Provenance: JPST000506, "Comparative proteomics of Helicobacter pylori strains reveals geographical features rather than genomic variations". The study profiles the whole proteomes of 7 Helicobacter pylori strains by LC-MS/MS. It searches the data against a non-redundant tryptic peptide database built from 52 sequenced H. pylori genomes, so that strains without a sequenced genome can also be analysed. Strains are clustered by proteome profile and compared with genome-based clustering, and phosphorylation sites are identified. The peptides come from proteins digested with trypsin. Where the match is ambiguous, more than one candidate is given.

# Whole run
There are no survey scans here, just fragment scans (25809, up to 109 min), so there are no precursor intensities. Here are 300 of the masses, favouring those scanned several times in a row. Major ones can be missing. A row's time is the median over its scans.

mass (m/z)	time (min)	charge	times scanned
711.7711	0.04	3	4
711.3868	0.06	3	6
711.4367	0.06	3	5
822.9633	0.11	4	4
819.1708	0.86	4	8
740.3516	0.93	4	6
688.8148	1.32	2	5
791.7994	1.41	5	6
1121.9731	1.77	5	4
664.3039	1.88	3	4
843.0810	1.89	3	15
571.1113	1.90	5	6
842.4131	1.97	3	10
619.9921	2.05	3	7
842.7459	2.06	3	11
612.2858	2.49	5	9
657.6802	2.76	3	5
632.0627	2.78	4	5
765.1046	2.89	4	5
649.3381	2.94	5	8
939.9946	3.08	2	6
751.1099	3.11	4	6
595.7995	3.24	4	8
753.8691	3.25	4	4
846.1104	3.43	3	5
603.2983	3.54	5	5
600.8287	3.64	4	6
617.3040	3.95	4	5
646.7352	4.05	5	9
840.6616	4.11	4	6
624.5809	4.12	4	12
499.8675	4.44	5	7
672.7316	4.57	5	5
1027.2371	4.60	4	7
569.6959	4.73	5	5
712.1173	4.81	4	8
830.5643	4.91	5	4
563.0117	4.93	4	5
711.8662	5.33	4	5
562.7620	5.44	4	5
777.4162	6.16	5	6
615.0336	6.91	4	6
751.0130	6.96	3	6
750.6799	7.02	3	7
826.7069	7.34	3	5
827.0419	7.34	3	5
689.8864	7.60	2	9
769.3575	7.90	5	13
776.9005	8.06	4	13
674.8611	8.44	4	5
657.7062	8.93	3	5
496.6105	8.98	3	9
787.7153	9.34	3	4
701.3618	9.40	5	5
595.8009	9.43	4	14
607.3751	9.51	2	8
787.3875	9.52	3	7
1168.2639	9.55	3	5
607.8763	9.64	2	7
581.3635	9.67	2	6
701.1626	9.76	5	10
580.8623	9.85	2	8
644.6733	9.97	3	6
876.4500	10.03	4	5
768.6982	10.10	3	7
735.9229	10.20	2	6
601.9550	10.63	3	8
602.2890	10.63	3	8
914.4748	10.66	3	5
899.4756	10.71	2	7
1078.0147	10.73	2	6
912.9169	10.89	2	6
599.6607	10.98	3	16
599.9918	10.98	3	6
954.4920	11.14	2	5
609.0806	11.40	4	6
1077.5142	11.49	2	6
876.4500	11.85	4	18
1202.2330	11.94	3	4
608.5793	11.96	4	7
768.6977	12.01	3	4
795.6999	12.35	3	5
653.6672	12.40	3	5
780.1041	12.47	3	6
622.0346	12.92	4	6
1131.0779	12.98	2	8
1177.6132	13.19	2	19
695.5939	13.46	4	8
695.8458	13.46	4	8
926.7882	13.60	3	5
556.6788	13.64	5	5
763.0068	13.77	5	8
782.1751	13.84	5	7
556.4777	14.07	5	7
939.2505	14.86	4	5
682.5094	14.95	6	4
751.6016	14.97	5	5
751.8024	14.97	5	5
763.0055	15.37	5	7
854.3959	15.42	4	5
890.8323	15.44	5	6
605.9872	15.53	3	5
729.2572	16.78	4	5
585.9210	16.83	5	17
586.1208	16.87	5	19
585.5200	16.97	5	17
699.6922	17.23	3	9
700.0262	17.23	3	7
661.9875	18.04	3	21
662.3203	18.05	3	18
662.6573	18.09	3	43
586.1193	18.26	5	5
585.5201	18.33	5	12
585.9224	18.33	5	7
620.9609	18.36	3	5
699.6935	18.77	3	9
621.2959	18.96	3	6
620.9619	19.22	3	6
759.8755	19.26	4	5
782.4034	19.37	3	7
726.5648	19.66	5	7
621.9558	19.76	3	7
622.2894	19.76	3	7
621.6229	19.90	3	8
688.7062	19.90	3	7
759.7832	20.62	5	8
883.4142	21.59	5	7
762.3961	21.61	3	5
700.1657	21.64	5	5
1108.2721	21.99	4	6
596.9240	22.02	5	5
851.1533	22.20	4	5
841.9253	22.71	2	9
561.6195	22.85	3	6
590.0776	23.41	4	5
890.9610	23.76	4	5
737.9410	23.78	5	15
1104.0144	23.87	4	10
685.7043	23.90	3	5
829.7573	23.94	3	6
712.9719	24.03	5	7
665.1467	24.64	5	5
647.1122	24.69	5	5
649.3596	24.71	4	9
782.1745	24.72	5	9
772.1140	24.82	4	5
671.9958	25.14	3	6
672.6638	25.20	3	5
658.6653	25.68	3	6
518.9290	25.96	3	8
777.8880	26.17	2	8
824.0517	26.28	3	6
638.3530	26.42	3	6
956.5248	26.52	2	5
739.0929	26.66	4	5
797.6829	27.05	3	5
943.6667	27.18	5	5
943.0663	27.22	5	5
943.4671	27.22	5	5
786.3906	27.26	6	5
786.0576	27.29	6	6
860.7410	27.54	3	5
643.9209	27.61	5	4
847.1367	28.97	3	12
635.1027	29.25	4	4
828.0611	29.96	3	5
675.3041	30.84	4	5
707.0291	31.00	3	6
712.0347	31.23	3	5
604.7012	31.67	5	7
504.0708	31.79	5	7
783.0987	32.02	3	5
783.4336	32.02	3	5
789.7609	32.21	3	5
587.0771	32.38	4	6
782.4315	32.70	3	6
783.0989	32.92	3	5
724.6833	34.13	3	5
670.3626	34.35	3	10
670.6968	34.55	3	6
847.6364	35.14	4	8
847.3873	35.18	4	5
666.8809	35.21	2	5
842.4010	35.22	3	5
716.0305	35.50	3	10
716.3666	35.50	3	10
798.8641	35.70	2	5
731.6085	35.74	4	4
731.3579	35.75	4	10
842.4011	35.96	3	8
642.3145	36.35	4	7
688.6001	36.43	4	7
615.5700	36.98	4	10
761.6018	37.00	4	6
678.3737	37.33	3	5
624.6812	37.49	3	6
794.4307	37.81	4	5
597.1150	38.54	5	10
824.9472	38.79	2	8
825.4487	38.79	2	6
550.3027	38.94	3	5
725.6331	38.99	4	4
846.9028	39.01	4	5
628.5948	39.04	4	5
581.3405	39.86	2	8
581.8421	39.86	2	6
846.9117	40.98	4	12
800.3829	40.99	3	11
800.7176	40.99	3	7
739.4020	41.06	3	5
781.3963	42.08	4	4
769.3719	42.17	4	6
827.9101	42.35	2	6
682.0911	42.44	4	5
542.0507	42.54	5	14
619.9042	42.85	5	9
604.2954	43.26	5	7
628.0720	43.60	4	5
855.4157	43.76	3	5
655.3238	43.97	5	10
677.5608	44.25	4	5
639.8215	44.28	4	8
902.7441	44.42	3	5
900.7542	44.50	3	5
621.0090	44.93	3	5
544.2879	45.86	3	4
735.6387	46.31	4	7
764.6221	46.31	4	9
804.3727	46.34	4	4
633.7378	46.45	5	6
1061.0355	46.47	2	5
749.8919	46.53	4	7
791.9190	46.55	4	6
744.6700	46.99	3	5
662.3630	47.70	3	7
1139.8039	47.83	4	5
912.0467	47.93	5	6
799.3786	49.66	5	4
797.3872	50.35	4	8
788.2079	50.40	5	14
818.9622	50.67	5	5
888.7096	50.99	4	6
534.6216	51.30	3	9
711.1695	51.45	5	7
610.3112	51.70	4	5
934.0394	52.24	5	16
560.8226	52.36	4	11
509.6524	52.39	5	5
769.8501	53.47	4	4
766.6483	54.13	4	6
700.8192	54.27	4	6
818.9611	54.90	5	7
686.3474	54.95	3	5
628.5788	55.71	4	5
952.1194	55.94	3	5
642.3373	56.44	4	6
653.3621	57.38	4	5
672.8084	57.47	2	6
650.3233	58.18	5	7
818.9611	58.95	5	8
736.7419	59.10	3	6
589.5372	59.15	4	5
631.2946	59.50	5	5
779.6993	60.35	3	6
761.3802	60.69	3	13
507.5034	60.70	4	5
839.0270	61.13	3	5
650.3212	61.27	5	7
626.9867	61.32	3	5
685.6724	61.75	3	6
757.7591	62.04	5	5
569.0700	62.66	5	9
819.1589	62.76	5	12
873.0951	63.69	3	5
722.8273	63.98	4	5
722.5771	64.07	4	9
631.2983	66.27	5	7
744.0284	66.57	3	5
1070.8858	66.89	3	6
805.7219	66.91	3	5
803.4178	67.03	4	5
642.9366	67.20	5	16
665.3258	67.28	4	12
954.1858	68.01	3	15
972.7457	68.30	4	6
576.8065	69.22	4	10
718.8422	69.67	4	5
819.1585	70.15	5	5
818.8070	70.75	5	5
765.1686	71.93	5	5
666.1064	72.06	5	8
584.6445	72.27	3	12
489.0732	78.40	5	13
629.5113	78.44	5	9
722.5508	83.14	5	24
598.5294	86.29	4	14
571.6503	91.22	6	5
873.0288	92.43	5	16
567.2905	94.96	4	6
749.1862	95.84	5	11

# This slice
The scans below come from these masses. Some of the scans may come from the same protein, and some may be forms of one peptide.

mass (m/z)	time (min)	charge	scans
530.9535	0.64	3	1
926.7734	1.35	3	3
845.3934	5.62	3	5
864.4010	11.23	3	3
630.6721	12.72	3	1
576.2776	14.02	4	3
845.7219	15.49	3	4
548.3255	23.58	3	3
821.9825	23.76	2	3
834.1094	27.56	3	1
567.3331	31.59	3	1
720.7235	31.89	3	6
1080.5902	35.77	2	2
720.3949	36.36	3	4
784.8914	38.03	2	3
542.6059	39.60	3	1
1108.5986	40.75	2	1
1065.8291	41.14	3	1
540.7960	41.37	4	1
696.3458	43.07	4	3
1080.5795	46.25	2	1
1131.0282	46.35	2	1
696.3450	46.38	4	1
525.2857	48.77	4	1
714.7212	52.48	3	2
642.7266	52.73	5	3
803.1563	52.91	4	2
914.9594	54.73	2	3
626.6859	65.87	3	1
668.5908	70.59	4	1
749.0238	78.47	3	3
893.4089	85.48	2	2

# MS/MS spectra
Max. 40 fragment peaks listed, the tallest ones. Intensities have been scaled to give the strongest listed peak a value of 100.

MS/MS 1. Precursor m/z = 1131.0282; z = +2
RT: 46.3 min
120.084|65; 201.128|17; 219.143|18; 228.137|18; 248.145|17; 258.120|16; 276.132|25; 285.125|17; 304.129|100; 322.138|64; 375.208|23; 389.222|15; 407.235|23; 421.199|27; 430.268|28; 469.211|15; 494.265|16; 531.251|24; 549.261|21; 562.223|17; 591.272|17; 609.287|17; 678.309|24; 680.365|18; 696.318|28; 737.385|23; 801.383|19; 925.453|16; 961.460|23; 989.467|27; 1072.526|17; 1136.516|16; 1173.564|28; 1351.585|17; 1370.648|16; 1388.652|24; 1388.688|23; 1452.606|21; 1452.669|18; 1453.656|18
Likeliest peptide: SSFVQFLTNTFSTGSYSLM[Oxidation]K
Chance of being right: 90%
Protein: Cag pathogenicity island protein (cagA, Q9RF16)
Peak assignments: 304.129 -> b(3)-H2O+, 322.138 -> b(3)+, 430.268 -> y(4)-CH4SO+, 989.467 -> y(9)+, 531.251 -> b(5)-H2O+, 407.235 -> y(3)+, 737.385 -> y(7)-CH4SO+, 961.460 -> y(17)-H2O++, 549.261 -> b(5)+, 801.383 -> y(7)+, 680.365 -> y(6)-CH4SO+, 1452.669 -> y(13)+, 1072.526 -> y(10)-CH4SO+, 494.265 -> y(4)+, 1136.516 -> y(10)+, 389.222 -> y(3)-H2O+

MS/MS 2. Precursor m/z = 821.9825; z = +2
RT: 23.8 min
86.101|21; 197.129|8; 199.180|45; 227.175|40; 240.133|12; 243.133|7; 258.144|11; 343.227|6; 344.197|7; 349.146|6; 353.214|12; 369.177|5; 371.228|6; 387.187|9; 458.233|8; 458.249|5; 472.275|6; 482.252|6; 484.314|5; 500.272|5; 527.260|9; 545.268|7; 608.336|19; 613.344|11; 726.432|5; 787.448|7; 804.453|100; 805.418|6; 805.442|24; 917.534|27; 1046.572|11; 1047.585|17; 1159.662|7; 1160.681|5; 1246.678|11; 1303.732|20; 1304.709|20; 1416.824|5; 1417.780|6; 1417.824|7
Likeliest peptide: LIIGSLEIPVFNSIK
Chance of being right: 99%
Protein: Glyceraldehyde-3-phosphate dehydrogenase (gapA, P55971)
Peak assignments: 804.453 -> y(7)+, 199.180 -> a(2)+, 227.175 -> b(2)+, 917.534 -> y(8)+, 1303.732 -> y(12)+, 608.336 -> y(5)+, 240.133 -> int(IGS-H2O), 1046.572 -> y(9)+, 258.144 -> int(IGS), 1246.678 -> y(11)+, 387.187 -> int(GSLE), 197.129 -> int(PV), 458.233 -> int(PVFN), 545.268 -> int(PVFNS), 344.197 -> int(PVF), 1159.662 -> y(10)+, 1417.824 -> y(13)+ M+1, 243.133 -> int(LE), 787.448 -> y(7)-NH3+, 371.228 -> int(IIGS), 349.146 -> int(FNS), 726.432 -> b(7)+, 484.314 -> b(5)+, 1416.824 -> y(13)+

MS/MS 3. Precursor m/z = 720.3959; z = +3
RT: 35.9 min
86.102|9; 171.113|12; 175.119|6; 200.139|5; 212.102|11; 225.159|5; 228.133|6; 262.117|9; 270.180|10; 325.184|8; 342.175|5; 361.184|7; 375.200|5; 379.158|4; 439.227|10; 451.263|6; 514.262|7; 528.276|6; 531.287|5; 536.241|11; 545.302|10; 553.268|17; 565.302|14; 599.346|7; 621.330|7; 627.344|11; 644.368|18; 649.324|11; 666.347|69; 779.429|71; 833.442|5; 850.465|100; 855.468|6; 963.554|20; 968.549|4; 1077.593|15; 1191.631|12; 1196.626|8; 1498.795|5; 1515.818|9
Likeliest peptide: VAVFNLPNLNNLAITNYIR
Chance of being right: 50%
Also possible: VAVFNLPNLNNLAITNYLR (50%)
These differ only by I and L, which have the same mass.
Protein: Cag pathogenicity island protein (cagA, Q9RF16)
Peak assignments (best match): 850.465 -> y(7)+, 779.429 -> y(6)+, 666.347 -> y(5)+, 963.554 -> y(8)+, 644.368 -> b(6)+, 553.268 -> int(PNLNN), 1077.593 -> y(9)+, 565.302 -> y(4)+, 171.113 -> b(2)+, 1191.631 -> y(10)+, 627.344 -> b(6)-NH3+, 649.324 -> y(5)-NH3+, 212.102 -> int(PN), 270.180 -> b(3)+, 439.227 -> int(NLPN), 262.117 -> int(FN), 1515.818 -> y(13)+, 1196.626 -> b(11)+, 325.184 -> int(NLP), 514.262 -> b(5)-NH3+, 361.184 -> int(VFN), 175.119 -> y(1)+, 855.468 -> b(8)+, 451.263 -> y(3)+, 228.133 -> int(NL), 833.442 -> y(7)-NH3+, 1498.795 -> y(13)-NH3+, 200.139 -> int(NL-CO), 375.200 -> int(FNL), 531.287 -> b(5)+, 342.175 -> int(NLN), 968.549 -> b(9)+, 379.158 -> int(TNY)

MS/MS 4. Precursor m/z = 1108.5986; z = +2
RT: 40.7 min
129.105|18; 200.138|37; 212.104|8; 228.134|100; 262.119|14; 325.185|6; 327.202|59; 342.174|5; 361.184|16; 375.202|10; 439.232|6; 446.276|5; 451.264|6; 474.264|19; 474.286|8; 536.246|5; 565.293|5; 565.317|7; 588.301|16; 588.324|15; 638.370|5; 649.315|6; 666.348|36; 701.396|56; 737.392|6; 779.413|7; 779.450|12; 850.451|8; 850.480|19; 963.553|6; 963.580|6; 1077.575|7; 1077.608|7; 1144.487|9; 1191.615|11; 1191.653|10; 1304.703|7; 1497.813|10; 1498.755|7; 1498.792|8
Likeliest peptide: [Carbamidomethyl]-VAVFNLPNLNNLAITNYIR
Chance of being right: 35%
Also possible: [Carbamidomethyl]-VAVFNLPNLNNLAITNYLR (35%)
These differ only by I and L, which have the same mass.
Protein: Cag pathogenicity island protein (cagA, Q9RF16), if the peptide is right
Peak assignments (best match): 228.134 -> b(2)+, 327.202 -> b(3)+, 701.396 -> b(6)+, 200.138 -> a(2)+, 666.348 -> y(5)+, 474.264 -> b(4)+, 850.480 -> y(7)+, 361.184 -> int(VFN), 588.324 -> b(5)+, 262.119 -> int(FN), 779.450 -> y(6)+, 375.202 -> int(FNL), 1497.813 -> y(13)-H2O+, 1191.653 -> y(10)+, 1498.792 -> y(13)-NH3+, 212.104 -> int(PN), 565.317 -> y(4)+, 1077.608 -> y(9)+, 963.553 -> y(8)+, 451.264 -> y(3)+, 325.185 -> int(NLP), 439.232 -> int(NLPN), 342.174 -> int(NLN), 446.276 -> a(4)+

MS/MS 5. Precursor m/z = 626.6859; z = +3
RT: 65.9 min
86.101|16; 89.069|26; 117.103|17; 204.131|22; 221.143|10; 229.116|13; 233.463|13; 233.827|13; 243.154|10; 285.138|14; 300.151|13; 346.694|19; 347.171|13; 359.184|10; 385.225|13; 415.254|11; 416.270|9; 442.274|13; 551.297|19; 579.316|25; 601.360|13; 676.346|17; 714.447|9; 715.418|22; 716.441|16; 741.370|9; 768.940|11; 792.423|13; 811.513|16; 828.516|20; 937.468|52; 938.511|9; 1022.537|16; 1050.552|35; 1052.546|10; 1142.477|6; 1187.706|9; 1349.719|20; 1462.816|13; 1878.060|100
Likeliest peptide: RLDH[Carbamidomethyl]LMNLIGELVLGK
Chance of being right: 25%
Also possible: [Carbamidomethyl]-RLDHLMNLIGELVLGK (10%)
These differ only in where the modification sits.
Protein: Sensor histidine kinase CheAY (cheAY, O25153), if the peptide is right
Peak assignments (best match): 1878.060 -> precursor+, 937.468 -> b(7)+, 1050.552 -> b(8)+, 204.131 -> y(2)+, 828.516 -> y(8)+, 1349.719 -> b(11)+, 346.694 -> b(5)++, 385.225 -> b(3)+

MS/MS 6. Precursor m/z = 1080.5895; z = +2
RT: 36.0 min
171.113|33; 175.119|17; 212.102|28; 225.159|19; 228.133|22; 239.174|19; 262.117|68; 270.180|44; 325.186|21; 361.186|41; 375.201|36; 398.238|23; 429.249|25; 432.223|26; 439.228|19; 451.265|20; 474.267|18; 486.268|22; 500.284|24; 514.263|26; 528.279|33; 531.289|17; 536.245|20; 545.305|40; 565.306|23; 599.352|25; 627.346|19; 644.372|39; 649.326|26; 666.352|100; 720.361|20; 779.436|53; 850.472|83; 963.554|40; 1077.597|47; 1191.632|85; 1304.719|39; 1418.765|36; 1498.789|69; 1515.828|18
Likeliest peptide: VAVFNLPNLNNLAITNYIR selected as M+1
Chance of being right: 90%
Protein: Cag pathogenicity island protein (cagA, Q9RF16)
Peak assignments: 666.352 -> y(5)+, 1191.632 -> y(10)+, 850.472 -> y(7)+, 1498.789 -> y(13)-NH3+, 262.117 -> int(FN), 779.436 -> y(6)+, 1077.597 -> y(9)+, 270.180 -> b(3)+, 361.186 -> int(VFN), 963.554 -> y(8)+, 644.372 -> b(6)+, 1304.719 -> y(11)+, 375.201 -> int(FNL), 1418.765 -> y(12)+, 171.113 -> b(2)+, 212.102 -> int(PN), 649.326 -> y(5)-NH3+, 514.263 -> b(5)-NH3+, 432.223 -> int(AVFN), 565.306 -> y(4)+, 228.133 -> int(NL), 325.186 -> int(NLP), 451.265 -> y(3)+, 627.346 -> b(6)-NH3+, 439.228 -> int(NLPN), 474.267 -> int(VFNL), 1515.828 -> y(13)+, 531.289 -> b(5)+, 175.119 -> y(1)+

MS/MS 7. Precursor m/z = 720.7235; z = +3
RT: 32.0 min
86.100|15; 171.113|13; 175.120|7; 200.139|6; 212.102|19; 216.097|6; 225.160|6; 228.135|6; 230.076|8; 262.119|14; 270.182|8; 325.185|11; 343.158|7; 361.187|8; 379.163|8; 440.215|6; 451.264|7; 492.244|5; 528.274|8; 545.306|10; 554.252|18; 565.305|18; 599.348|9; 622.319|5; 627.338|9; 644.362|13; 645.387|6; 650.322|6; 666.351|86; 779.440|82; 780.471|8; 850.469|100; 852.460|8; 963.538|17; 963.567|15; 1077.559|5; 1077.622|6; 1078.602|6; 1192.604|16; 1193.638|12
Likeliest peptide: VAVFDLPNLNNLAITNYIR
Chance of being right: 55%
Also possible: VAVFNLPDLNNLAITNYIR (40%)
The fragments do not clearly separate these candidates.
Protein: Cag pathogenicity island protein (cagA, Q9RF16) (or a close relative), if the peptide is right
Peak assignments (best match): 850.469 -> y(7)+, 666.351 -> y(5)+, 779.440 -> y(6)+, 212.102 -> int(PN), 565.305 -> y(4)+, 963.567 -> y(8)+, 171.113 -> b(2)+, 644.362 -> y(11)-NH3++, 325.185 -> int(LPN), 627.338 -> b(6)-H2O+, 270.182 -> b(3)+, 379.163 -> int(TNY), 175.120 -> y(1)+, 451.264 -> y(3)+, 228.135 -> int(NL), 440.215 -> int(DLPN), 216.097 -> int(TN), 200.139 -> int(NL-CO), 1077.622 -> y(9)+, 492.244 -> int(ITNY)

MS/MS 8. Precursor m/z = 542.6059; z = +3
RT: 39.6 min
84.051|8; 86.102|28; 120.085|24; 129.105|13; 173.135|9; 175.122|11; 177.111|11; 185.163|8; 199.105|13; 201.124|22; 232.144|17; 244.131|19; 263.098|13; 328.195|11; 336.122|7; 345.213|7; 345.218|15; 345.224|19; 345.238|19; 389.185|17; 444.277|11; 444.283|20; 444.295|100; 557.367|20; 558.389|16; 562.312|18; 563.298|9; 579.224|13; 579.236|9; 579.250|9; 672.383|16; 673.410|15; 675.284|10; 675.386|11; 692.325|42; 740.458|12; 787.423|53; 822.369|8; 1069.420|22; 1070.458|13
Likeliest peptide: [Carbamidomethyl]-VSYGDLFDDIVLGR
Chance of being right: 70%
Protein: Lipoprotein (HG562_02740, A0AAE7TS54), if the peptide is right
Peak assignments: 444.295 -> y(4)+, 787.423 -> y(7)+, 692.325 -> b(6)+, 557.367 -> y(5)+, 345.224 -> y(3)+, 244.131 -> b(2)+, 232.144 -> y(2)+, 389.185 -> b(3)-H2O+, 175.122 -> y(1)+, 328.195 -> y(3)-NH3+, 579.236 -> b(5)+

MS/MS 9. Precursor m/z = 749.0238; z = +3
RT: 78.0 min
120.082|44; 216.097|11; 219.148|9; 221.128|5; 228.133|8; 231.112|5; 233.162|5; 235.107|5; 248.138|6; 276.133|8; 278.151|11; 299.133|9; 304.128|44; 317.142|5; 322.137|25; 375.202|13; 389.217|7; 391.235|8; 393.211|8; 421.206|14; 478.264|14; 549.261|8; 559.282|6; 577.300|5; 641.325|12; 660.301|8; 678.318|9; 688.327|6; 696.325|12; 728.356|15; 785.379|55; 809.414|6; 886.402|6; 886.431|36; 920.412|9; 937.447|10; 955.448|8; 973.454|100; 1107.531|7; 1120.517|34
Against scan 1, the neutral mass is about 15.99 Da lighter. Shared peaks include that scan's b(3)+ and b(5)+. Shifted by that mass: that scan's y(3)+ to 391.235, y(4)+ to 478.264, y(7)+ to 785.379, y(9)+ to 973.454, y(10)+ to 1120.517.
Likeliest peptide: SSFVQFLTNTFSTGSYSLMK
Chance of being right: 99%
Protein: Cag pathogenicity island protein (cagA, Q9RF16)
Peak assignments: 973.454 -> y(9)+, 785.379 -> y(7)+, 120.082 -> imm. F, 304.128 -> b(3)-H2O+, 886.431 -> y(8)+, 1120.517 -> y(10)+, 322.137 -> b(3)+, 728.356 -> y(6)+, 478.264 -> y(4)+, 421.206 -> b(4)+, 375.202 -> int(FVQ), 696.325 -> b(6)+, 641.325 -> y(5)+, 278.151 -> y(2)+, 216.097 -> int(TN), 678.318 -> b(6)-H2O+, 299.133 -> int(TNT-H2O), 393.211 -> a(4)+, 549.261 -> b(5)+, 955.448 -> y(9)-H2O+, 228.133 -> int(VQ), 391.235 -> y(3)+, 276.133 -> int(QF), 1107.531 -> b(10)-H2O+, 389.217 -> int(QFL), 809.414 -> b(7)+, 248.138 -> int(QF-CO), 317.142 -> int(TNT), 235.107 -> int(SF)

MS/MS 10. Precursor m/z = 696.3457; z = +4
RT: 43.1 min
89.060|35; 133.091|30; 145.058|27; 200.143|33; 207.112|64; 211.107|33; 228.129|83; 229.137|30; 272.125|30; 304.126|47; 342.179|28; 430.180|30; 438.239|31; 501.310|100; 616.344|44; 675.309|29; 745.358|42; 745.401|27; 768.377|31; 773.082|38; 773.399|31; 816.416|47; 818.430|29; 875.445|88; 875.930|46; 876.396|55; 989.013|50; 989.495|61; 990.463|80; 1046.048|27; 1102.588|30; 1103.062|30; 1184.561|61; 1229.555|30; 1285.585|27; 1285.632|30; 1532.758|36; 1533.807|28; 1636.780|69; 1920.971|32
Likeliest peptide: GSSSFLNLNILTHLTH[Carbamidomethyl]NMEDVLNR
Chance of being right: 35%
Protein: Sensor histidine kinase CheAY (cheAY, O25153), if the peptide is right
Peak assignments: 501.310 -> y(4)+, 875.445 -> y(14)++, 990.463 -> y(8)+, 1636.780 -> y(13)+, 1184.561 -> y(9)+, 989.013 -> y(16)++, 616.344 -> y(5)+, 773.082 -> y(19)+++, 768.377 -> y(12)++, 1102.588 -> y(18)++, 675.309 -> b(7)-H2O+, 342.179 -> int(NLN), 745.401 -> y(6)+, 1285.585 -> y(10)+, 145.058 -> b(2)+

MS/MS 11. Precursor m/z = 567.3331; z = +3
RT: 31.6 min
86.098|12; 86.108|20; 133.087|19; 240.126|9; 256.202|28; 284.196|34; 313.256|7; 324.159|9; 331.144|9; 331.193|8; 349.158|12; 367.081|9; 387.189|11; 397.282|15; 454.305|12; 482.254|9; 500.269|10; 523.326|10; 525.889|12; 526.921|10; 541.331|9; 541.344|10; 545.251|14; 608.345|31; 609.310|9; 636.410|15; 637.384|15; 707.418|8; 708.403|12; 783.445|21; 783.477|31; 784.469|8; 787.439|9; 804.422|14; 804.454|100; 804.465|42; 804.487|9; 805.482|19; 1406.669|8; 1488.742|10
Relative to scan 2, the neutral mass is about 57.03 Da heavier. The peaks in common include that scan's y(5)+ and y(7)+. Shifted by that mass: scan 2's b(2)+ to 284.196, b(5)+ to 541.331, b(7)+ to 783.477.
Likeliest peptide: [Carbamidomethyl]-LIIGSLEIPVFNSIK
Chance of being right: 75%
Protein: Glyceraldehyde-3-phosphate dehydrogenase (gapA, P55971), if the peptide is right
Peak assignments: 804.465 -> y(7)+, 284.196 -> b(2)+, 608.345 -> y(5)+, 783.477 -> b(7)+, 256.202 -> a(2)+, 636.410 -> b(6)-H2O+, 397.282 -> b(3)+, 454.305 -> b(4)+, 86.098 -> imm. L/I, 387.189 -> int(GSLE), 523.326 -> b(5)-H2O+, 541.331 -> b(5)+, 787.439 -> y(7)-NH3+, 707.418 -> y(6)+

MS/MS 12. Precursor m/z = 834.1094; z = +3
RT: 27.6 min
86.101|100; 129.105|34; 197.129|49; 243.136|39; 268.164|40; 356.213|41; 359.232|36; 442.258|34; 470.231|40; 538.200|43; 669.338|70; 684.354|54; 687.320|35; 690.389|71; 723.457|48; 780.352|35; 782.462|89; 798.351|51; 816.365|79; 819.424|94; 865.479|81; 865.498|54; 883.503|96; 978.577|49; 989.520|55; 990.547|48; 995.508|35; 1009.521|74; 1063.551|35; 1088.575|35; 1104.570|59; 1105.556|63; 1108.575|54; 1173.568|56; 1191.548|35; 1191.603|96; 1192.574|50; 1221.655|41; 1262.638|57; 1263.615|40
Likeliest peptide: C[Carbamidomethyl]LKPLGITLLEASN[Deamidated]GLEGLEMLK
Chance of being right: 90%
Protein: a variant or close relative of Sensor histidine kinase CheAY (cheAY, O25153)
Peak assignments: 1191.603 -> y(11)+, 883.503 -> b(8)+, 819.424 -> y(7)+, 782.462 -> b(7)+, 690.389 -> y(6)+, 1104.570 -> y(10)+, 1262.638 -> y(12)+, 1173.568 -> y(11)-H2O+, 989.520 -> y(9)+, 865.498 -> b(8)-H2O+, 978.577 -> b(9)-H2O+, 268.164 -> int(PLG), 442.258 -> b(8)++

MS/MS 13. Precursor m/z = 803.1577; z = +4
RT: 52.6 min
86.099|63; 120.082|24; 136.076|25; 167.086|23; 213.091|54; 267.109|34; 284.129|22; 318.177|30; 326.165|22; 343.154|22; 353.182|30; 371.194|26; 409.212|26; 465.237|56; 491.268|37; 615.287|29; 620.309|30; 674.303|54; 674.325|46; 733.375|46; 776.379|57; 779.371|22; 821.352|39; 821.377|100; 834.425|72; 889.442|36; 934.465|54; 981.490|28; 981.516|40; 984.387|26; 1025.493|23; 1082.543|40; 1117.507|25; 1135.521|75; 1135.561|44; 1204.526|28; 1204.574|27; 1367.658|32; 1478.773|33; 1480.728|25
Likeliest peptide: ERVSSDFISNPSSVIIAPDLTFTLENMVK
Chance of being right: 90%
Protein: a variant or close relative of Glyceraldehyde-3-phosphate dehydrogenase (gapA, P55971)
Peak assignments: 821.377 -> b(7)+, 1135.521 -> b(10)+, 834.425 -> y(7)+, 934.465 -> b(8)+, 674.303 -> b(6)+, 981.516 -> y(8)+, 1082.543 -> y(9)+, 491.268 -> y(4)+, 1478.773 -> y(13)+, 620.309 -> y(5)+, 371.194 -> int(PSSV), 409.212 -> y(7)-NH3++, 1117.507 -> b(10)-H2O+, 120.082 -> imm. F

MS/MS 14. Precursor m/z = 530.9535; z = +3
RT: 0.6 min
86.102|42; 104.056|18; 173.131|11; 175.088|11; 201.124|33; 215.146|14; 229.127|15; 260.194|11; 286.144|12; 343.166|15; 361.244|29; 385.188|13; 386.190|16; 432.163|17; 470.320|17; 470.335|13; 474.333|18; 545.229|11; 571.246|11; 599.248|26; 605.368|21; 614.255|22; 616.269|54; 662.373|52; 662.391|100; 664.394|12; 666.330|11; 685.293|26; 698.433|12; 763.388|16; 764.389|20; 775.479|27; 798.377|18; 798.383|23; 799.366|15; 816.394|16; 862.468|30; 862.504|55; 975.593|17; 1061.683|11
Likeliest peptide: MANDLALSLGMLTLK
Chance of being right: 99%
Protein: 3-dehydroquinate synthase (aroB, P56081)
Peak assignments: 662.391 -> y(6)+, 862.504 -> y(8)+, 616.269 -> b(6)+, 201.124 -> int(LS), 361.244 -> y(3)+, 775.479 -> y(7)+, 599.248 -> b(6)-NH3+, 798.383 -> b(8)-H2O+, 605.368 -> y(5)+, 474.333 -> y(4)+, 104.056 -> imm. M, 975.593 -> y(9)+, 432.163 -> b(4)+, 816.394 -> b(8)+, 799.366 -> b(8)-NH3+, 260.194 -> y(2)+, 175.088 -> a(2)+, 545.229 -> b(5)+

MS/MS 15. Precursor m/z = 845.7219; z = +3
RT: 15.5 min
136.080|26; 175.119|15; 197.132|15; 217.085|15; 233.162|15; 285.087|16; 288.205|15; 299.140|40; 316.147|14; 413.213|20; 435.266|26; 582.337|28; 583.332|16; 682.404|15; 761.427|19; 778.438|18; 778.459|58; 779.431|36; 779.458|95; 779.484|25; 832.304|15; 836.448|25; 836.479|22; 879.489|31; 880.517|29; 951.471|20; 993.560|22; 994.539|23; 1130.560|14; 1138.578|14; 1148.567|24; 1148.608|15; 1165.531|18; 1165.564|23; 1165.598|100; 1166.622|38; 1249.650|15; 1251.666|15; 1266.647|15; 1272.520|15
Likeliest peptide: YYTEEGNWDLVGNN[Deamidated]TPVFFIR
Chance of being right: 60%
Also possible: YYTEEGNWDLVGN[Deamidated]NTPVFFIR (25%)
These differ only in where the modification sits.
Protein: Catalase (katA, P77872)
Peak assignments (best match): 1165.598 -> y(10)+, 778.459 -> y(6)+, 299.140 -> a(2)+, 582.337 -> y(4)+, 435.266 -> y(3)+, 1148.567 -> y(10)-NH3+, 994.539 -> y(8)+, 761.427 -> y(6)-NH3+, 288.205 -> y(2)+, 175.119 -> y(1)+

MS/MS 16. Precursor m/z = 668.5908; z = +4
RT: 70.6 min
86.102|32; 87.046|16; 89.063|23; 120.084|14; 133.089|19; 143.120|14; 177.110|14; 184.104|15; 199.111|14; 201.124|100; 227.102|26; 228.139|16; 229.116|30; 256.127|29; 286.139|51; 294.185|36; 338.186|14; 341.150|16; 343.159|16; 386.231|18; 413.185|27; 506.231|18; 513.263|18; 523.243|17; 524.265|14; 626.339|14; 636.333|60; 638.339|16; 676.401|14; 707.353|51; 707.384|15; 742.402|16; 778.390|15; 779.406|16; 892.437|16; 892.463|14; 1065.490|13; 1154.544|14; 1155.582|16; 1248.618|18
Likeliest peptide: DLNINPEWISKIENLNAALNDFK
Chance of being right: 90%
Protein: a variant or close relative of Cag pathogenicity island protein (cagA, Q9RF16)
Peak assignments: 201.124 -> a(2)+, 636.333 -> y(5)+, 294.185 -> y(2)+, 229.116 -> b(2)+, 506.231 -> y(4)-NH3+, 1248.618 -> y(11)+, 523.243 -> y(4)+, 343.159 -> b(3)+, 707.384 -> y(6)+, 892.463 -> y(8)+

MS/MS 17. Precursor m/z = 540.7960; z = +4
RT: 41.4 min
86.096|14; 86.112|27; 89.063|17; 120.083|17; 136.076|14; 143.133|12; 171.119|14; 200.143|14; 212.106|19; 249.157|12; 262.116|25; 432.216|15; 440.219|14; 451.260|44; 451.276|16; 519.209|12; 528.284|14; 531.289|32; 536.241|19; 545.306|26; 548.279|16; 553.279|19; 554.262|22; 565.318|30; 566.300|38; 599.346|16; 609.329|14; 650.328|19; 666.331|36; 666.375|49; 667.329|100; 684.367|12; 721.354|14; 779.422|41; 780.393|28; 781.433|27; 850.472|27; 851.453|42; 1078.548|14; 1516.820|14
Likeliest peptide: VAVFNLPDLNNLAITNYIR
Chance of being right: 35%
Also possible: VAVFNLPNLNNLAITN[Deamidated]YIR (15%); VAVFNLPNLNNLAITN[Deamidated]YLR (15%)
Protein: Cag pathogenicity island protein (cagA, Q9RF16) (or a close relative), if the peptide is right
Peak assignments (best match): 451.260 -> y(3)+, 779.422 -> y(6)+, 531.289 -> b(5)+, 565.318 -> y(4)+, 850.472 -> y(7)+, 120.083 -> imm. F, 548.279 -> y(4)-NH3+, 86.096 -> imm. L/I, 136.076 -> imm. Y, 1516.820 -> y(13)+

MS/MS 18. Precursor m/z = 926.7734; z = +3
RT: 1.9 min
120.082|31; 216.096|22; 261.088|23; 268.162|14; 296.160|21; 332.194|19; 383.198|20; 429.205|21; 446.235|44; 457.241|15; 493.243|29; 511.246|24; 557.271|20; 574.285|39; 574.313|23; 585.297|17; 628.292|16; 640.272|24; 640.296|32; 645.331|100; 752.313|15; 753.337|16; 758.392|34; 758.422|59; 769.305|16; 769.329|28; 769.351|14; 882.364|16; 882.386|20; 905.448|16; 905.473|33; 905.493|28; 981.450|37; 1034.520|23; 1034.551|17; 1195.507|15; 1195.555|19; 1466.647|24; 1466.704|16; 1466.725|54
Likeliest peptide: [Gln->pyro-Glu]-QALSQEEIQNKVDFMEFLAQNNAK
Chance of being right: 99%
Protein: Cag pathogenicity island protein (cagA, Q9RF16)
Peak assignments: 645.331 -> y(6)+, 758.422 -> y(7)+, 446.235 -> y(4)+, 574.285 -> y(5)+, 640.296 -> b(6)+, 120.082 -> imm. F, 493.243 -> b(5)-H2O+, 905.493 -> y(8)+, 769.329 -> b(7)+, 511.246 -> b(5)+, 261.088 -> int(ME), 1034.520 -> y(9)+, 216.096 -> int(SQ), 296.160 -> b(3)+, 429.205 -> y(4)-NH3+, 557.271 -> y(5)-NH3+, 383.198 -> b(4)+, 332.194 -> y(3)+, 1466.704 -> b(13)+, 457.241 -> int(NKVD), 752.313 -> b(7)-NH3+, 268.162 -> a(3)+

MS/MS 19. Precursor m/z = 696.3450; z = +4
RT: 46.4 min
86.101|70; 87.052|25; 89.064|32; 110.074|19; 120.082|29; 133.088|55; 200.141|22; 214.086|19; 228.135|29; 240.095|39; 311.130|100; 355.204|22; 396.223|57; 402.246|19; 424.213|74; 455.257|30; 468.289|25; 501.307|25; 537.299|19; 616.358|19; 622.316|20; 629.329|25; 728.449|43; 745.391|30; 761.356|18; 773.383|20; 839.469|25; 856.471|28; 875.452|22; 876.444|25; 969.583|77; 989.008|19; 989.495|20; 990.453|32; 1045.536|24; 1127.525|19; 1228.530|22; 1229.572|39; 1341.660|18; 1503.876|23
Likeliest peptide: GSSSFLNLNILTH[Carbamidomethyl]LTHNMEDVLNR
Chance of being right: 35%
Protein: Sensor histidine kinase CheAY (cheAY, O25153), if the peptide is right
Peak assignments: 990.453 -> y(8)+, 745.391 -> y(6)+, 120.082 -> imm. F, 501.307 -> y(4)+, 1045.536 -> y(17)++, 875.452 -> y(14)++, 214.086 -> b(3)-H2O+, 402.246 -> y(3)+, 989.008 -> y(16)++, 1127.525 -> y(9)+, 1341.660 -> y(11)+, 761.356 -> b(20)+++

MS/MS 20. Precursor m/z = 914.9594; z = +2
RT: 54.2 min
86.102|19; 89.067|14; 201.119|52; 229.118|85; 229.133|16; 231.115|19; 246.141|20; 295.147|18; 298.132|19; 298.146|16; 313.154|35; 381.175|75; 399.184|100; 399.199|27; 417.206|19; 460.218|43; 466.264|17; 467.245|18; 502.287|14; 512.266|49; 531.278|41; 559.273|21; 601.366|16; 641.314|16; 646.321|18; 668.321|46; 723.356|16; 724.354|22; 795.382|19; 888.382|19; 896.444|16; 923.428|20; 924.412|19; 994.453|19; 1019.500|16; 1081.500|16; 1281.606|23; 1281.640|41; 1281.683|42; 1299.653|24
Likeliest peptide: no confident match

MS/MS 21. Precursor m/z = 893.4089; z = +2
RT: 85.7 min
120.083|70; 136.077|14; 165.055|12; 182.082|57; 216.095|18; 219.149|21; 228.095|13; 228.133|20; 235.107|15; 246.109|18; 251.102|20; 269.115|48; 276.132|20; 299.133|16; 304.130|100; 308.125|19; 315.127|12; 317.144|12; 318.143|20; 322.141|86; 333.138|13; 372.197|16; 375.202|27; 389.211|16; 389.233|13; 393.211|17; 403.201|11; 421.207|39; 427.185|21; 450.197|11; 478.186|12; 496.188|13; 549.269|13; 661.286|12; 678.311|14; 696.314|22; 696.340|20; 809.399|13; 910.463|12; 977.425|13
Relative to scan 9, the neutral mass is about 459.25 Da lighter. Recurring here: scan 9's b(3)+, b(4)+, b(5)+ and b(6)+. Shifted by that mass: scan 9's y(5)+ to 182.082 (y(1)+ here), y(6)+ to 269.115 (y(2)+ here), y(8)+ to 427.185 (y(4)+ here), y(10)+ to 661.286 (y(6)+ here).
Likeliest peptide: SSFVQFLTNTFSTGSY
Chance of being right: 99%
Protein: Cag pathogenicity island protein (cagA, Q9RF16)
Peak assignments: 304.130 -> b(3)-H2O+, 322.141 -> b(3)+, 120.083 -> imm. F, 182.082 -> y(1)+, 269.115 -> y(2)+, 421.207 -> b(4)+, 375.202 -> int(FVQ), 427.185 -> y(4)+, 696.340 -> b(6)+, 251.102 -> y(2)-H2O+, 308.125 -> y(3)-H2O+, 246.109 -> int(STG), 235.107 -> int(SF), 136.077 -> imm. Y, 549.269 -> b(5)+, 977.425 -> y(9)+, 910.463 -> b(8)+, 661.286 -> y(6)+, 403.201 -> b(4)-H2O+

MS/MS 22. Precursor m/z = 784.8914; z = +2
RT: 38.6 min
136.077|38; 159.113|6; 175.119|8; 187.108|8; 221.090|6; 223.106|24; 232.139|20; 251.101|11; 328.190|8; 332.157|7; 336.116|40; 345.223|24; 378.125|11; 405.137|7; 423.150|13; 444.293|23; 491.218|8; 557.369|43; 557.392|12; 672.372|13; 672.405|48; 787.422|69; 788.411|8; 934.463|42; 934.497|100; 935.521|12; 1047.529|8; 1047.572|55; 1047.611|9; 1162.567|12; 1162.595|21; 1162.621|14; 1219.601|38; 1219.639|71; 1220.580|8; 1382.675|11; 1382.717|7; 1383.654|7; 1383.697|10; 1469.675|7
Likeliest peptide: VSYGDLFDDIVLGR
Chance of being right: 99%
Protein: Lipoprotein (HG562_02740, A0AAE7TS54)
Peak assignments: 934.497 -> y(8)+, 1219.639 -> y(11)+, 787.422 -> y(7)+, 1047.572 -> y(9)+, 672.405 -> y(6)+, 557.369 -> y(5)+, 336.116 -> int(YGD), 136.077 -> imm. Y, 345.223 -> y(3)+, 223.106 -> int(SY-CO), 444.293 -> y(4)+, 232.139 -> y(2)+, 1162.621 -> y(10)+, 423.150 -> int(SYGD), 251.101 -> int(SY), 1382.675 -> y(12)+, 187.108 -> b(2)+, 175.119 -> y(1)+, 332.157 -> b(3)-H2O+, 159.113 -> a(2)+, 221.090 -> int(YG)

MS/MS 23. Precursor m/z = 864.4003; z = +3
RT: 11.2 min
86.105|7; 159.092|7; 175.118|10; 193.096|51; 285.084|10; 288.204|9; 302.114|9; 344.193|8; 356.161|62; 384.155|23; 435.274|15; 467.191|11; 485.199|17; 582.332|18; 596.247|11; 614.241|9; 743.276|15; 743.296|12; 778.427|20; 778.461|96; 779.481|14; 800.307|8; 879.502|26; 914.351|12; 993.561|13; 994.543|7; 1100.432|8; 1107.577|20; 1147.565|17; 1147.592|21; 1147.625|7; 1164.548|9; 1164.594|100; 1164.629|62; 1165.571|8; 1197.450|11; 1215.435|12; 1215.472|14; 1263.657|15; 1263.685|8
Likeliest peptide: [Carbamidomethyl]-YYTEEGNWDLVGNNTPVFFIR
Chance of being right: 70%
Protein: Catalase (katA, P77872), if the peptide is right
Peak assignments: 778.461 -> y(6)+, 356.161 -> a(2)+, 1164.629 -> y(10)+, 193.096 -> a(1)+, 879.502 -> y(7)+, 384.155 -> b(2)+, 1147.592 -> y(10)-NH3+, 1107.577 -> y(9)+, 582.332 -> y(4)+, 485.199 -> b(3)+, 435.274 -> y(3)+, 1215.472 -> b(9)+, 993.561 -> y(8)+, 743.296 -> b(5)+, 914.351 -> b(7)+, 1197.450 -> b(9)-H2O+, 467.191 -> b(3)-H2O+, 596.247 -> b(4)-H2O+, 175.118 -> y(1)+, 288.204 -> y(2)+, 302.114 -> int(WD), 614.241 -> b(4)+, 1100.432 -> b(8)+, 1263.685 -> y(11)+, 800.307 -> b(6)+, 159.092 -> imm. W

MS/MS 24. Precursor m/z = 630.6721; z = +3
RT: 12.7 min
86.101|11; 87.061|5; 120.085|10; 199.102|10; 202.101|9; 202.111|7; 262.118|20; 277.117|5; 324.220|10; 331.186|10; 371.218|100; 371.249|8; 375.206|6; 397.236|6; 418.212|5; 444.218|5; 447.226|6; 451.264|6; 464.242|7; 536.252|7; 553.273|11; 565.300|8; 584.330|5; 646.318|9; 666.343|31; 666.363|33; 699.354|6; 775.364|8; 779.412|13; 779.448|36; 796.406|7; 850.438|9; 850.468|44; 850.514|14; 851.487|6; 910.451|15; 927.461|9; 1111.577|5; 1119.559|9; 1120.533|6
Likeliest peptide: FNLPNLNNLAITNYIR
Chance of being right: 50%
Also possible: FNLPNLNNLAITNYLR (50%)
These differ only by I and L, which have the same mass.
Protein: Cag pathogenicity island protein (cagA, Q9RF16)
Peak assignments (best match): 850.468 -> y(7)+, 779.448 -> y(6)+, 666.363 -> y(5)+, 262.118 -> b(2)+, 910.451 -> b(8)-NH3+, 553.273 -> int(PNLNN), 927.461 -> b(8)+, 565.300 -> y(4)+, 796.406 -> b(7)-NH3+, 451.264 -> y(3)+, 375.206 -> b(3)+, 1111.577 -> b(10)+

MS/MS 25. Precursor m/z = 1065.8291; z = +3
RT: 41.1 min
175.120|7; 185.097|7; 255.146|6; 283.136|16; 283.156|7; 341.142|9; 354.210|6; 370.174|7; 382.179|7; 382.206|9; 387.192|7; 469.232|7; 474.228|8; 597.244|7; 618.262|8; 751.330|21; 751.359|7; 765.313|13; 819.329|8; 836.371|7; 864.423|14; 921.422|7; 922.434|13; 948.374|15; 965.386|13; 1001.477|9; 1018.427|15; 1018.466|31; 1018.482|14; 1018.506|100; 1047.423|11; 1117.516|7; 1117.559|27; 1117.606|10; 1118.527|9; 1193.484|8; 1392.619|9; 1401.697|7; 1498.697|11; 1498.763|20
Likeliest peptide: not identified

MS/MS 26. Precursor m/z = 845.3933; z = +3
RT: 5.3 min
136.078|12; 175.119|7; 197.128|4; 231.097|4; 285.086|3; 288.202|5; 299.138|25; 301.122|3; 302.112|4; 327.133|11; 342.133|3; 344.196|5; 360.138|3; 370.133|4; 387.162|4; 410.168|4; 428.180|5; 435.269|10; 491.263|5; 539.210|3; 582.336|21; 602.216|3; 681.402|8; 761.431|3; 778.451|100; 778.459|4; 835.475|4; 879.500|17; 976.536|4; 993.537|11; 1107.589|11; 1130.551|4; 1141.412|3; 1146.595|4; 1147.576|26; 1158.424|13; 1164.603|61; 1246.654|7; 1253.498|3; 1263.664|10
Likeliest peptide: YYTEEGNWDLVGNNTPVFFIR
Chance of being right: 99%
Protein: Catalase (katA, P77872)
Peak assignments: 1164.603 -> y(10)+, 1147.576 -> y(10)-NH3+, 299.138 -> a(2)+, 582.336 -> y(4)+, 879.500 -> y(7)+, 1158.424 -> b(9)+, 136.078 -> imm. Y, 993.537 -> y(8)+, 1107.589 -> y(9)+, 327.133 -> b(2)+, 435.269 -> y(3)+, 1263.664 -> y(11)+, 681.402 -> y(5)+, 1246.654 -> y(11)-NH3+, 175.119 -> y(1)+, 344.196 -> int(PVF), 288.202 -> y(2)+, 491.263 -> int(PVFF), 428.180 -> b(3)+, 1146.595 -> y(10)-H2O+, 231.097 -> int(TE), 197.128 -> int(PV), 387.162 -> int(GNNT), 302.112 -> int(WD), 410.168 -> b(3)-H2O+, 778.459 -> y(6)+, 976.536 -> y(8)-NH3+, 1253.498 -> b(10)-H2O+, 360.138 -> int(TEE), 1141.412 -> b(9)-NH3+, 539.210 -> b(4)-H2O+, 761.431 -> y(6)-NH3+

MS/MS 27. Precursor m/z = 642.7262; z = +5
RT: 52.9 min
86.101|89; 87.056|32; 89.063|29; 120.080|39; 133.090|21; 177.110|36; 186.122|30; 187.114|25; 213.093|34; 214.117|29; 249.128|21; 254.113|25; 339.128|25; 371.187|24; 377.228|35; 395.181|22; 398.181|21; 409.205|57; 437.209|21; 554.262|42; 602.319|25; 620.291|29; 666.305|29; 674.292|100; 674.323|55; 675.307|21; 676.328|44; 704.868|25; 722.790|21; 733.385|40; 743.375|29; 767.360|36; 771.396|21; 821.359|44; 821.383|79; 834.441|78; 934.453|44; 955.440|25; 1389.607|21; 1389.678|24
Same neutral mass as scan 13, at another charge and at about the same time. The peaks in common include scan 13's b(7)+, b(8)+ and y(7)+.
Likeliest peptide: ERVSSDFISNPSSVIIAPDLTFTLENMVK
Chance of being right: 60%
Protein: a variant or close relative of Glyceraldehyde-3-phosphate dehydrogenase (gapA, P55971), if the peptide is right
Peak assignments: 821.383 -> b(7)+, 834.441 -> y(7)+, 409.205 -> y(7)-NH3++, 674.323 -> b(6)+, 934.453 -> b(8)+, 733.385 -> y(6)+, 120.080 -> imm. F, 377.228 -> y(3)+, 87.056 -> imm. N, 1389.607 -> b(13)-NH3+

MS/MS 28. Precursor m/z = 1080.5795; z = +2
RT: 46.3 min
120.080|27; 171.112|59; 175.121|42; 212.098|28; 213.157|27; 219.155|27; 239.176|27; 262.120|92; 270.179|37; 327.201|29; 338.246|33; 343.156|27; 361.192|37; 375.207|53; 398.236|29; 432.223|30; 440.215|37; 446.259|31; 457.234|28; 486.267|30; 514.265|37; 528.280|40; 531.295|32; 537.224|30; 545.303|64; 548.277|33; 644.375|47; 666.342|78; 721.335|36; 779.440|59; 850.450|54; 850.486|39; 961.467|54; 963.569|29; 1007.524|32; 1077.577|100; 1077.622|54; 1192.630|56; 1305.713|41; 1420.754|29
Likeliest peptide: VAVFNLPNLN[Deamidated]NLAITNYIR
Chance of being right: 45%
Also possible: VAVFNLPNLN[Deamidated]NLAITNYLR (45%); VAVFNLPNLNN[Deamidated]LAITNYIR (5%)
Protein: Cag pathogenicity island protein (cagA, Q9RF16)
Peak assignments (best match): 171.112 -> b(2)+, 779.440 -> y(6)+, 1192.630 -> y(10)+, 1077.622 -> y(9)+, 644.375 -> b(6)+, 175.121 -> y(1)+, 1305.713 -> y(11)+, 850.486 -> y(7)+, 440.215 -> int(PNLN[Deamidated]), 514.265 -> b(5)-NH3+, 270.179 -> b(3)+, 548.277 -> y(4)-NH3+, 531.295 -> b(5)+, 432.223 -> int(AVFN), 963.569 -> y(8)+, 120.080 -> imm. F

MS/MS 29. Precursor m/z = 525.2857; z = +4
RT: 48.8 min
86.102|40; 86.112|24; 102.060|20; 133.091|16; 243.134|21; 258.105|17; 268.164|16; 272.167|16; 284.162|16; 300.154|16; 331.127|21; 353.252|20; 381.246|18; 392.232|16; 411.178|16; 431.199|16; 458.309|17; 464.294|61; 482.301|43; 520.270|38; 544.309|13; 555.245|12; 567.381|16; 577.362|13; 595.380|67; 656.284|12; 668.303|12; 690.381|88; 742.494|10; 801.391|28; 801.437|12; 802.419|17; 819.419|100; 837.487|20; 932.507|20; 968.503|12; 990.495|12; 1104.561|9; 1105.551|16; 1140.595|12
Likeliest peptide: PLGITLLEASNGLEGLEMLK
Chance of being right: 90%
Protein: a variant or close relative of Sensor histidine kinase CheAY (cheAY, O25153)
Peak assignments: 819.419 -> y(7)+, 690.381 -> y(6)+, 595.380 -> b(6)+, 482.301 -> b(5)+, 520.270 -> y(4)+, 243.134 -> int(LE), 353.252 -> a(4)+, 837.487 -> b(8)+, 932.507 -> y(8)+, 381.246 -> b(4)+, 300.154 -> int(GLE), 268.164 -> b(3)+, 567.381 -> a(6)+, 577.362 -> b(6)-H2O+

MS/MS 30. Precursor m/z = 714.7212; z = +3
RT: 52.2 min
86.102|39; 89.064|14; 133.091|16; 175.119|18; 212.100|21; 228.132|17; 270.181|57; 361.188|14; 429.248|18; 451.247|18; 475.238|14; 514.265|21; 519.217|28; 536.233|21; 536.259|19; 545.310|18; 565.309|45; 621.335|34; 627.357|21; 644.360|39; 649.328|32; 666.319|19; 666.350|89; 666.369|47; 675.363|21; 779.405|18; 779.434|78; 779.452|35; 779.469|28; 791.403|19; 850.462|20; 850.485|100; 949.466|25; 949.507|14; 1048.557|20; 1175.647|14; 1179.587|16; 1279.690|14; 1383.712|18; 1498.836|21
Likeliest peptide: VAVFN[Ammonia-loss]LPNLNNLAITNYIR
Chance of being right: 30%
Protein: Cag pathogenicity island protein (cagA, Q9RF16), if the peptide is right
Peak assignments: 850.485 -> y(7)+, 666.350 -> y(5)+, 779.434 -> y(6)+, 270.181 -> b(3)+, 565.309 -> y(4)+, 644.360 -> y(11)-NH3++, 649.328 -> y(5)-NH3+, 514.265 -> b(5)+, 627.357 -> b(6)+, 1048.557 -> b(10)-NH3+, 175.119 -> y(1)+, 228.132 -> int(NL)

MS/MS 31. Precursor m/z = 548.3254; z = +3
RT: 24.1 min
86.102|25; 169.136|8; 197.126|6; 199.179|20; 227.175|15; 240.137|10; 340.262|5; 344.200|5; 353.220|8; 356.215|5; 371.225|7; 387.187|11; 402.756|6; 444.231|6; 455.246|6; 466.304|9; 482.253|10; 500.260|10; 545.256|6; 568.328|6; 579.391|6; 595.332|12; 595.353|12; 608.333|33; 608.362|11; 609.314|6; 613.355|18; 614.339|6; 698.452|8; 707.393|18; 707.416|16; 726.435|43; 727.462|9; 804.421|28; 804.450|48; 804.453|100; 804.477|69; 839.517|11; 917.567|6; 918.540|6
Same neutral mass as scan 2, in a different charge state and at about the same time. The peaks in common include that scan's b(2)+, b(7)+, y(5)+ and y(7)+.
Likeliest peptide: LIIGSLEIPVFNSIK
Chance of being right: 90%
Protein: Glyceraldehyde-3-phosphate dehydrogenase (gapA, P55971)
Peak assignments: 804.453 -> y(7)+, 726.435 -> b(7)+, 608.333 -> y(5)+, 199.179 -> a(2)+, 707.416 -> y(6)+, 227.175 -> b(2)+, 839.517 -> b(8)+, 387.187 -> int(GSLE), 466.304 -> b(5)-H2O+, 371.225 -> int(IIGS), 579.391 -> b(6)-H2O+, 340.262 -> b(3)+, 356.215 -> int(LEI)

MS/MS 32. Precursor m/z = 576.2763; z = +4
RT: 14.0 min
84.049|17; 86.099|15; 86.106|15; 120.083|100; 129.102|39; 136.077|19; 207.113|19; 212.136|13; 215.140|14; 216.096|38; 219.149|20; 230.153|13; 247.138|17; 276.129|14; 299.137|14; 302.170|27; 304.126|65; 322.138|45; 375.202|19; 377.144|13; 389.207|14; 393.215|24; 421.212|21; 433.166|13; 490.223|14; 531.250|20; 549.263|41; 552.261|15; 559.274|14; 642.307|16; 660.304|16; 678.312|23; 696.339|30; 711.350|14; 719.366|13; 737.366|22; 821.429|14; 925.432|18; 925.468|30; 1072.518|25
Against scan 21, the neutral mass is about 516.27 Da heavier. Recurring here: that scan's b(3)+, b(4)+, b(5)+ and b(6)+.
Likeliest peptide: SSFVQFLTNTFSTGSYQLM[Oxidation]K
Chance of being right: 60%
Protein: a variant or close relative of Cag pathogenicity island protein (cagA, Q9RF16), if the peptide is right
Peak assignments: 120.083 -> imm. F, 304.126 -> b(3)-H2O+, 322.138 -> b(3)+, 549.263 -> b(5)+, 129.102 -> y(1)-H2O+, 216.096 -> int(TN), 696.339 -> b(6)+, 393.215 -> a(4)+, 678.312 -> b(6)-H2O+, 421.212 -> b(4)+, 531.250 -> b(5)-H2O+, 375.202 -> int(FVQ), 136.077 -> imm. Y, 925.432 -> y(8)-H2O+, 86.099 -> imm. L/I, 215.140 -> int(LT)

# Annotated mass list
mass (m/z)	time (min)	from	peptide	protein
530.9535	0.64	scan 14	MANDLALSLGMLTLK	aroB
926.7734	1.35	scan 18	[Gln->pyro-Glu]-QALSQEEIQNKVDFMEFLAQNNAK	cagA
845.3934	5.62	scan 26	YYTEEGNWDLVGNNTPVFFIR	katA
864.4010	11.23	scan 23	[Carbamidomethyl]-YYTEEGNWDLVGNNTPVFFIR (uncertain)	katA, if the peptide is right
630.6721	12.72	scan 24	FNLPNLNNLAITNYIR (I or L uncertain)	cagA
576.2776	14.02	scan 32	SSFVQFLTNTFSTGSYQLM[Oxidation]K (uncertain)	a variant or close relative of cagA, if the peptide is right
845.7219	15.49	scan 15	YYTEEGNWDLVGNN[Deamidated]TPVFFIR (site uncertain)	katA
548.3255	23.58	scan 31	LIIGSLEIPVFNSIK	gapA
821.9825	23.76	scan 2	LIIGSLEIPVFNSIK	gapA
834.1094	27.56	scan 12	C[Carbamidomethyl]LKPLGITLLEASN[Deamidated]GLEGLEMLK	a variant or close relative of cheAY
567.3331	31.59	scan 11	[Carbamidomethyl]-LIIGSLEIPVFNSIK (uncertain)	gapA, if the peptide is right
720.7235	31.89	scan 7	VAVFDLPNLNNLAITNYIR (uncertain)	cagA (or a close relative), if the peptide is right
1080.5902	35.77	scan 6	VAVFNLPNLNNLAITNYIR selected as M+1	cagA
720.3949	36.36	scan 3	VAVFNLPNLNNLAITNYIR (I or L uncertain)	cagA
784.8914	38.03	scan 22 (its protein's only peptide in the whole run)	VSYGDLFDDIVLGR	Lipoprotein (A0AAE7TS54) (rests on one peptide)
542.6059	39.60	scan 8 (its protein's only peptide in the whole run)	[Carbamidomethyl]-VSYGDLFDDIVLGR (uncertain)	Lipoprotein (A0AAE7TS54), if the peptide is right (rests on one peptide)
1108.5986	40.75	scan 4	[Carbamidomethyl]-VAVFNLPNLNNLAITNYIR (only a guess)	cagA, if the peptide is right
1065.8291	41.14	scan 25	not assigned	-
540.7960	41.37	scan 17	VAVFNLPDLNNLAITNYIR (only a guess)	cagA (or a close relative), if the peptide is right
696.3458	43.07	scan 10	GSSSFLNLNILTHLTH[Carbamidomethyl]NMEDVLNR (only a guess)	cheAY, if the peptide is right
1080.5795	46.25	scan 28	VAVFNLPNLN[Deamidated]NLAITNYIR (site uncertain)	cagA
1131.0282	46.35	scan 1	SSFVQFLTNTFSTGSYSLM[Oxidation]K	cagA
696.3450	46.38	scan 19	GSSSFLNLNILTH[Carbamidomethyl]LTHNMEDVLNR (only a guess)	cheAY, if the peptide is right
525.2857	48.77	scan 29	PLGITLLEASNGLEGLEMLK	a variant or close relative of cheAY
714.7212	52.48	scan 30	VAVFN[Ammonia-loss]LPNLNNLAITNYIR (only a guess)	cagA, if the peptide is right
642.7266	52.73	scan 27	ERVSSDFISNPSSVIIAPDLTFTLENMVK (uncertain)	a variant or close relative of gapA, if the peptide is right
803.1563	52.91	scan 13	ERVSSDFISNPSSVIIAPDLTFTLENMVK	a variant or close relative of gapA
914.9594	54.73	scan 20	not assigned	-
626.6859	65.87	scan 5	RLDH[Carbamidomethyl]LMNLIGELVLGK (only a guess)	cheAY, if the peptide is right
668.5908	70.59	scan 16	DLNINPEWISKIENLNAALNDFK	a variant or close relative of cagA
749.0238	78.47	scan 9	SSFVQFLTNTFSTGSYSLMK	cagA
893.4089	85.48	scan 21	SSFVQFLTNTFSTGSY	cagA

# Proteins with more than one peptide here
- Scans 1, 3, 6, 9, 16, 18, 21, 24 and 28: 6 peptides of Cag pathogenicity island protein (cagA, Q9RF16) or of its close relatives. Scans 4, 7, 17, 30 and 32 may belong here too.
- Scans 2, 13 and 31: 2 peptides of Glyceraldehyde-3-phosphate dehydrogenase (gapA, P55971) or of its close relatives. Scans 11 and 27 may belong here too.
- Scans 12 and 29: 2 peptides of Sensor histidine kinase CheAY (cheAY, O25153) or of its close relatives. Scans 5, 10 and 19 may belong here too.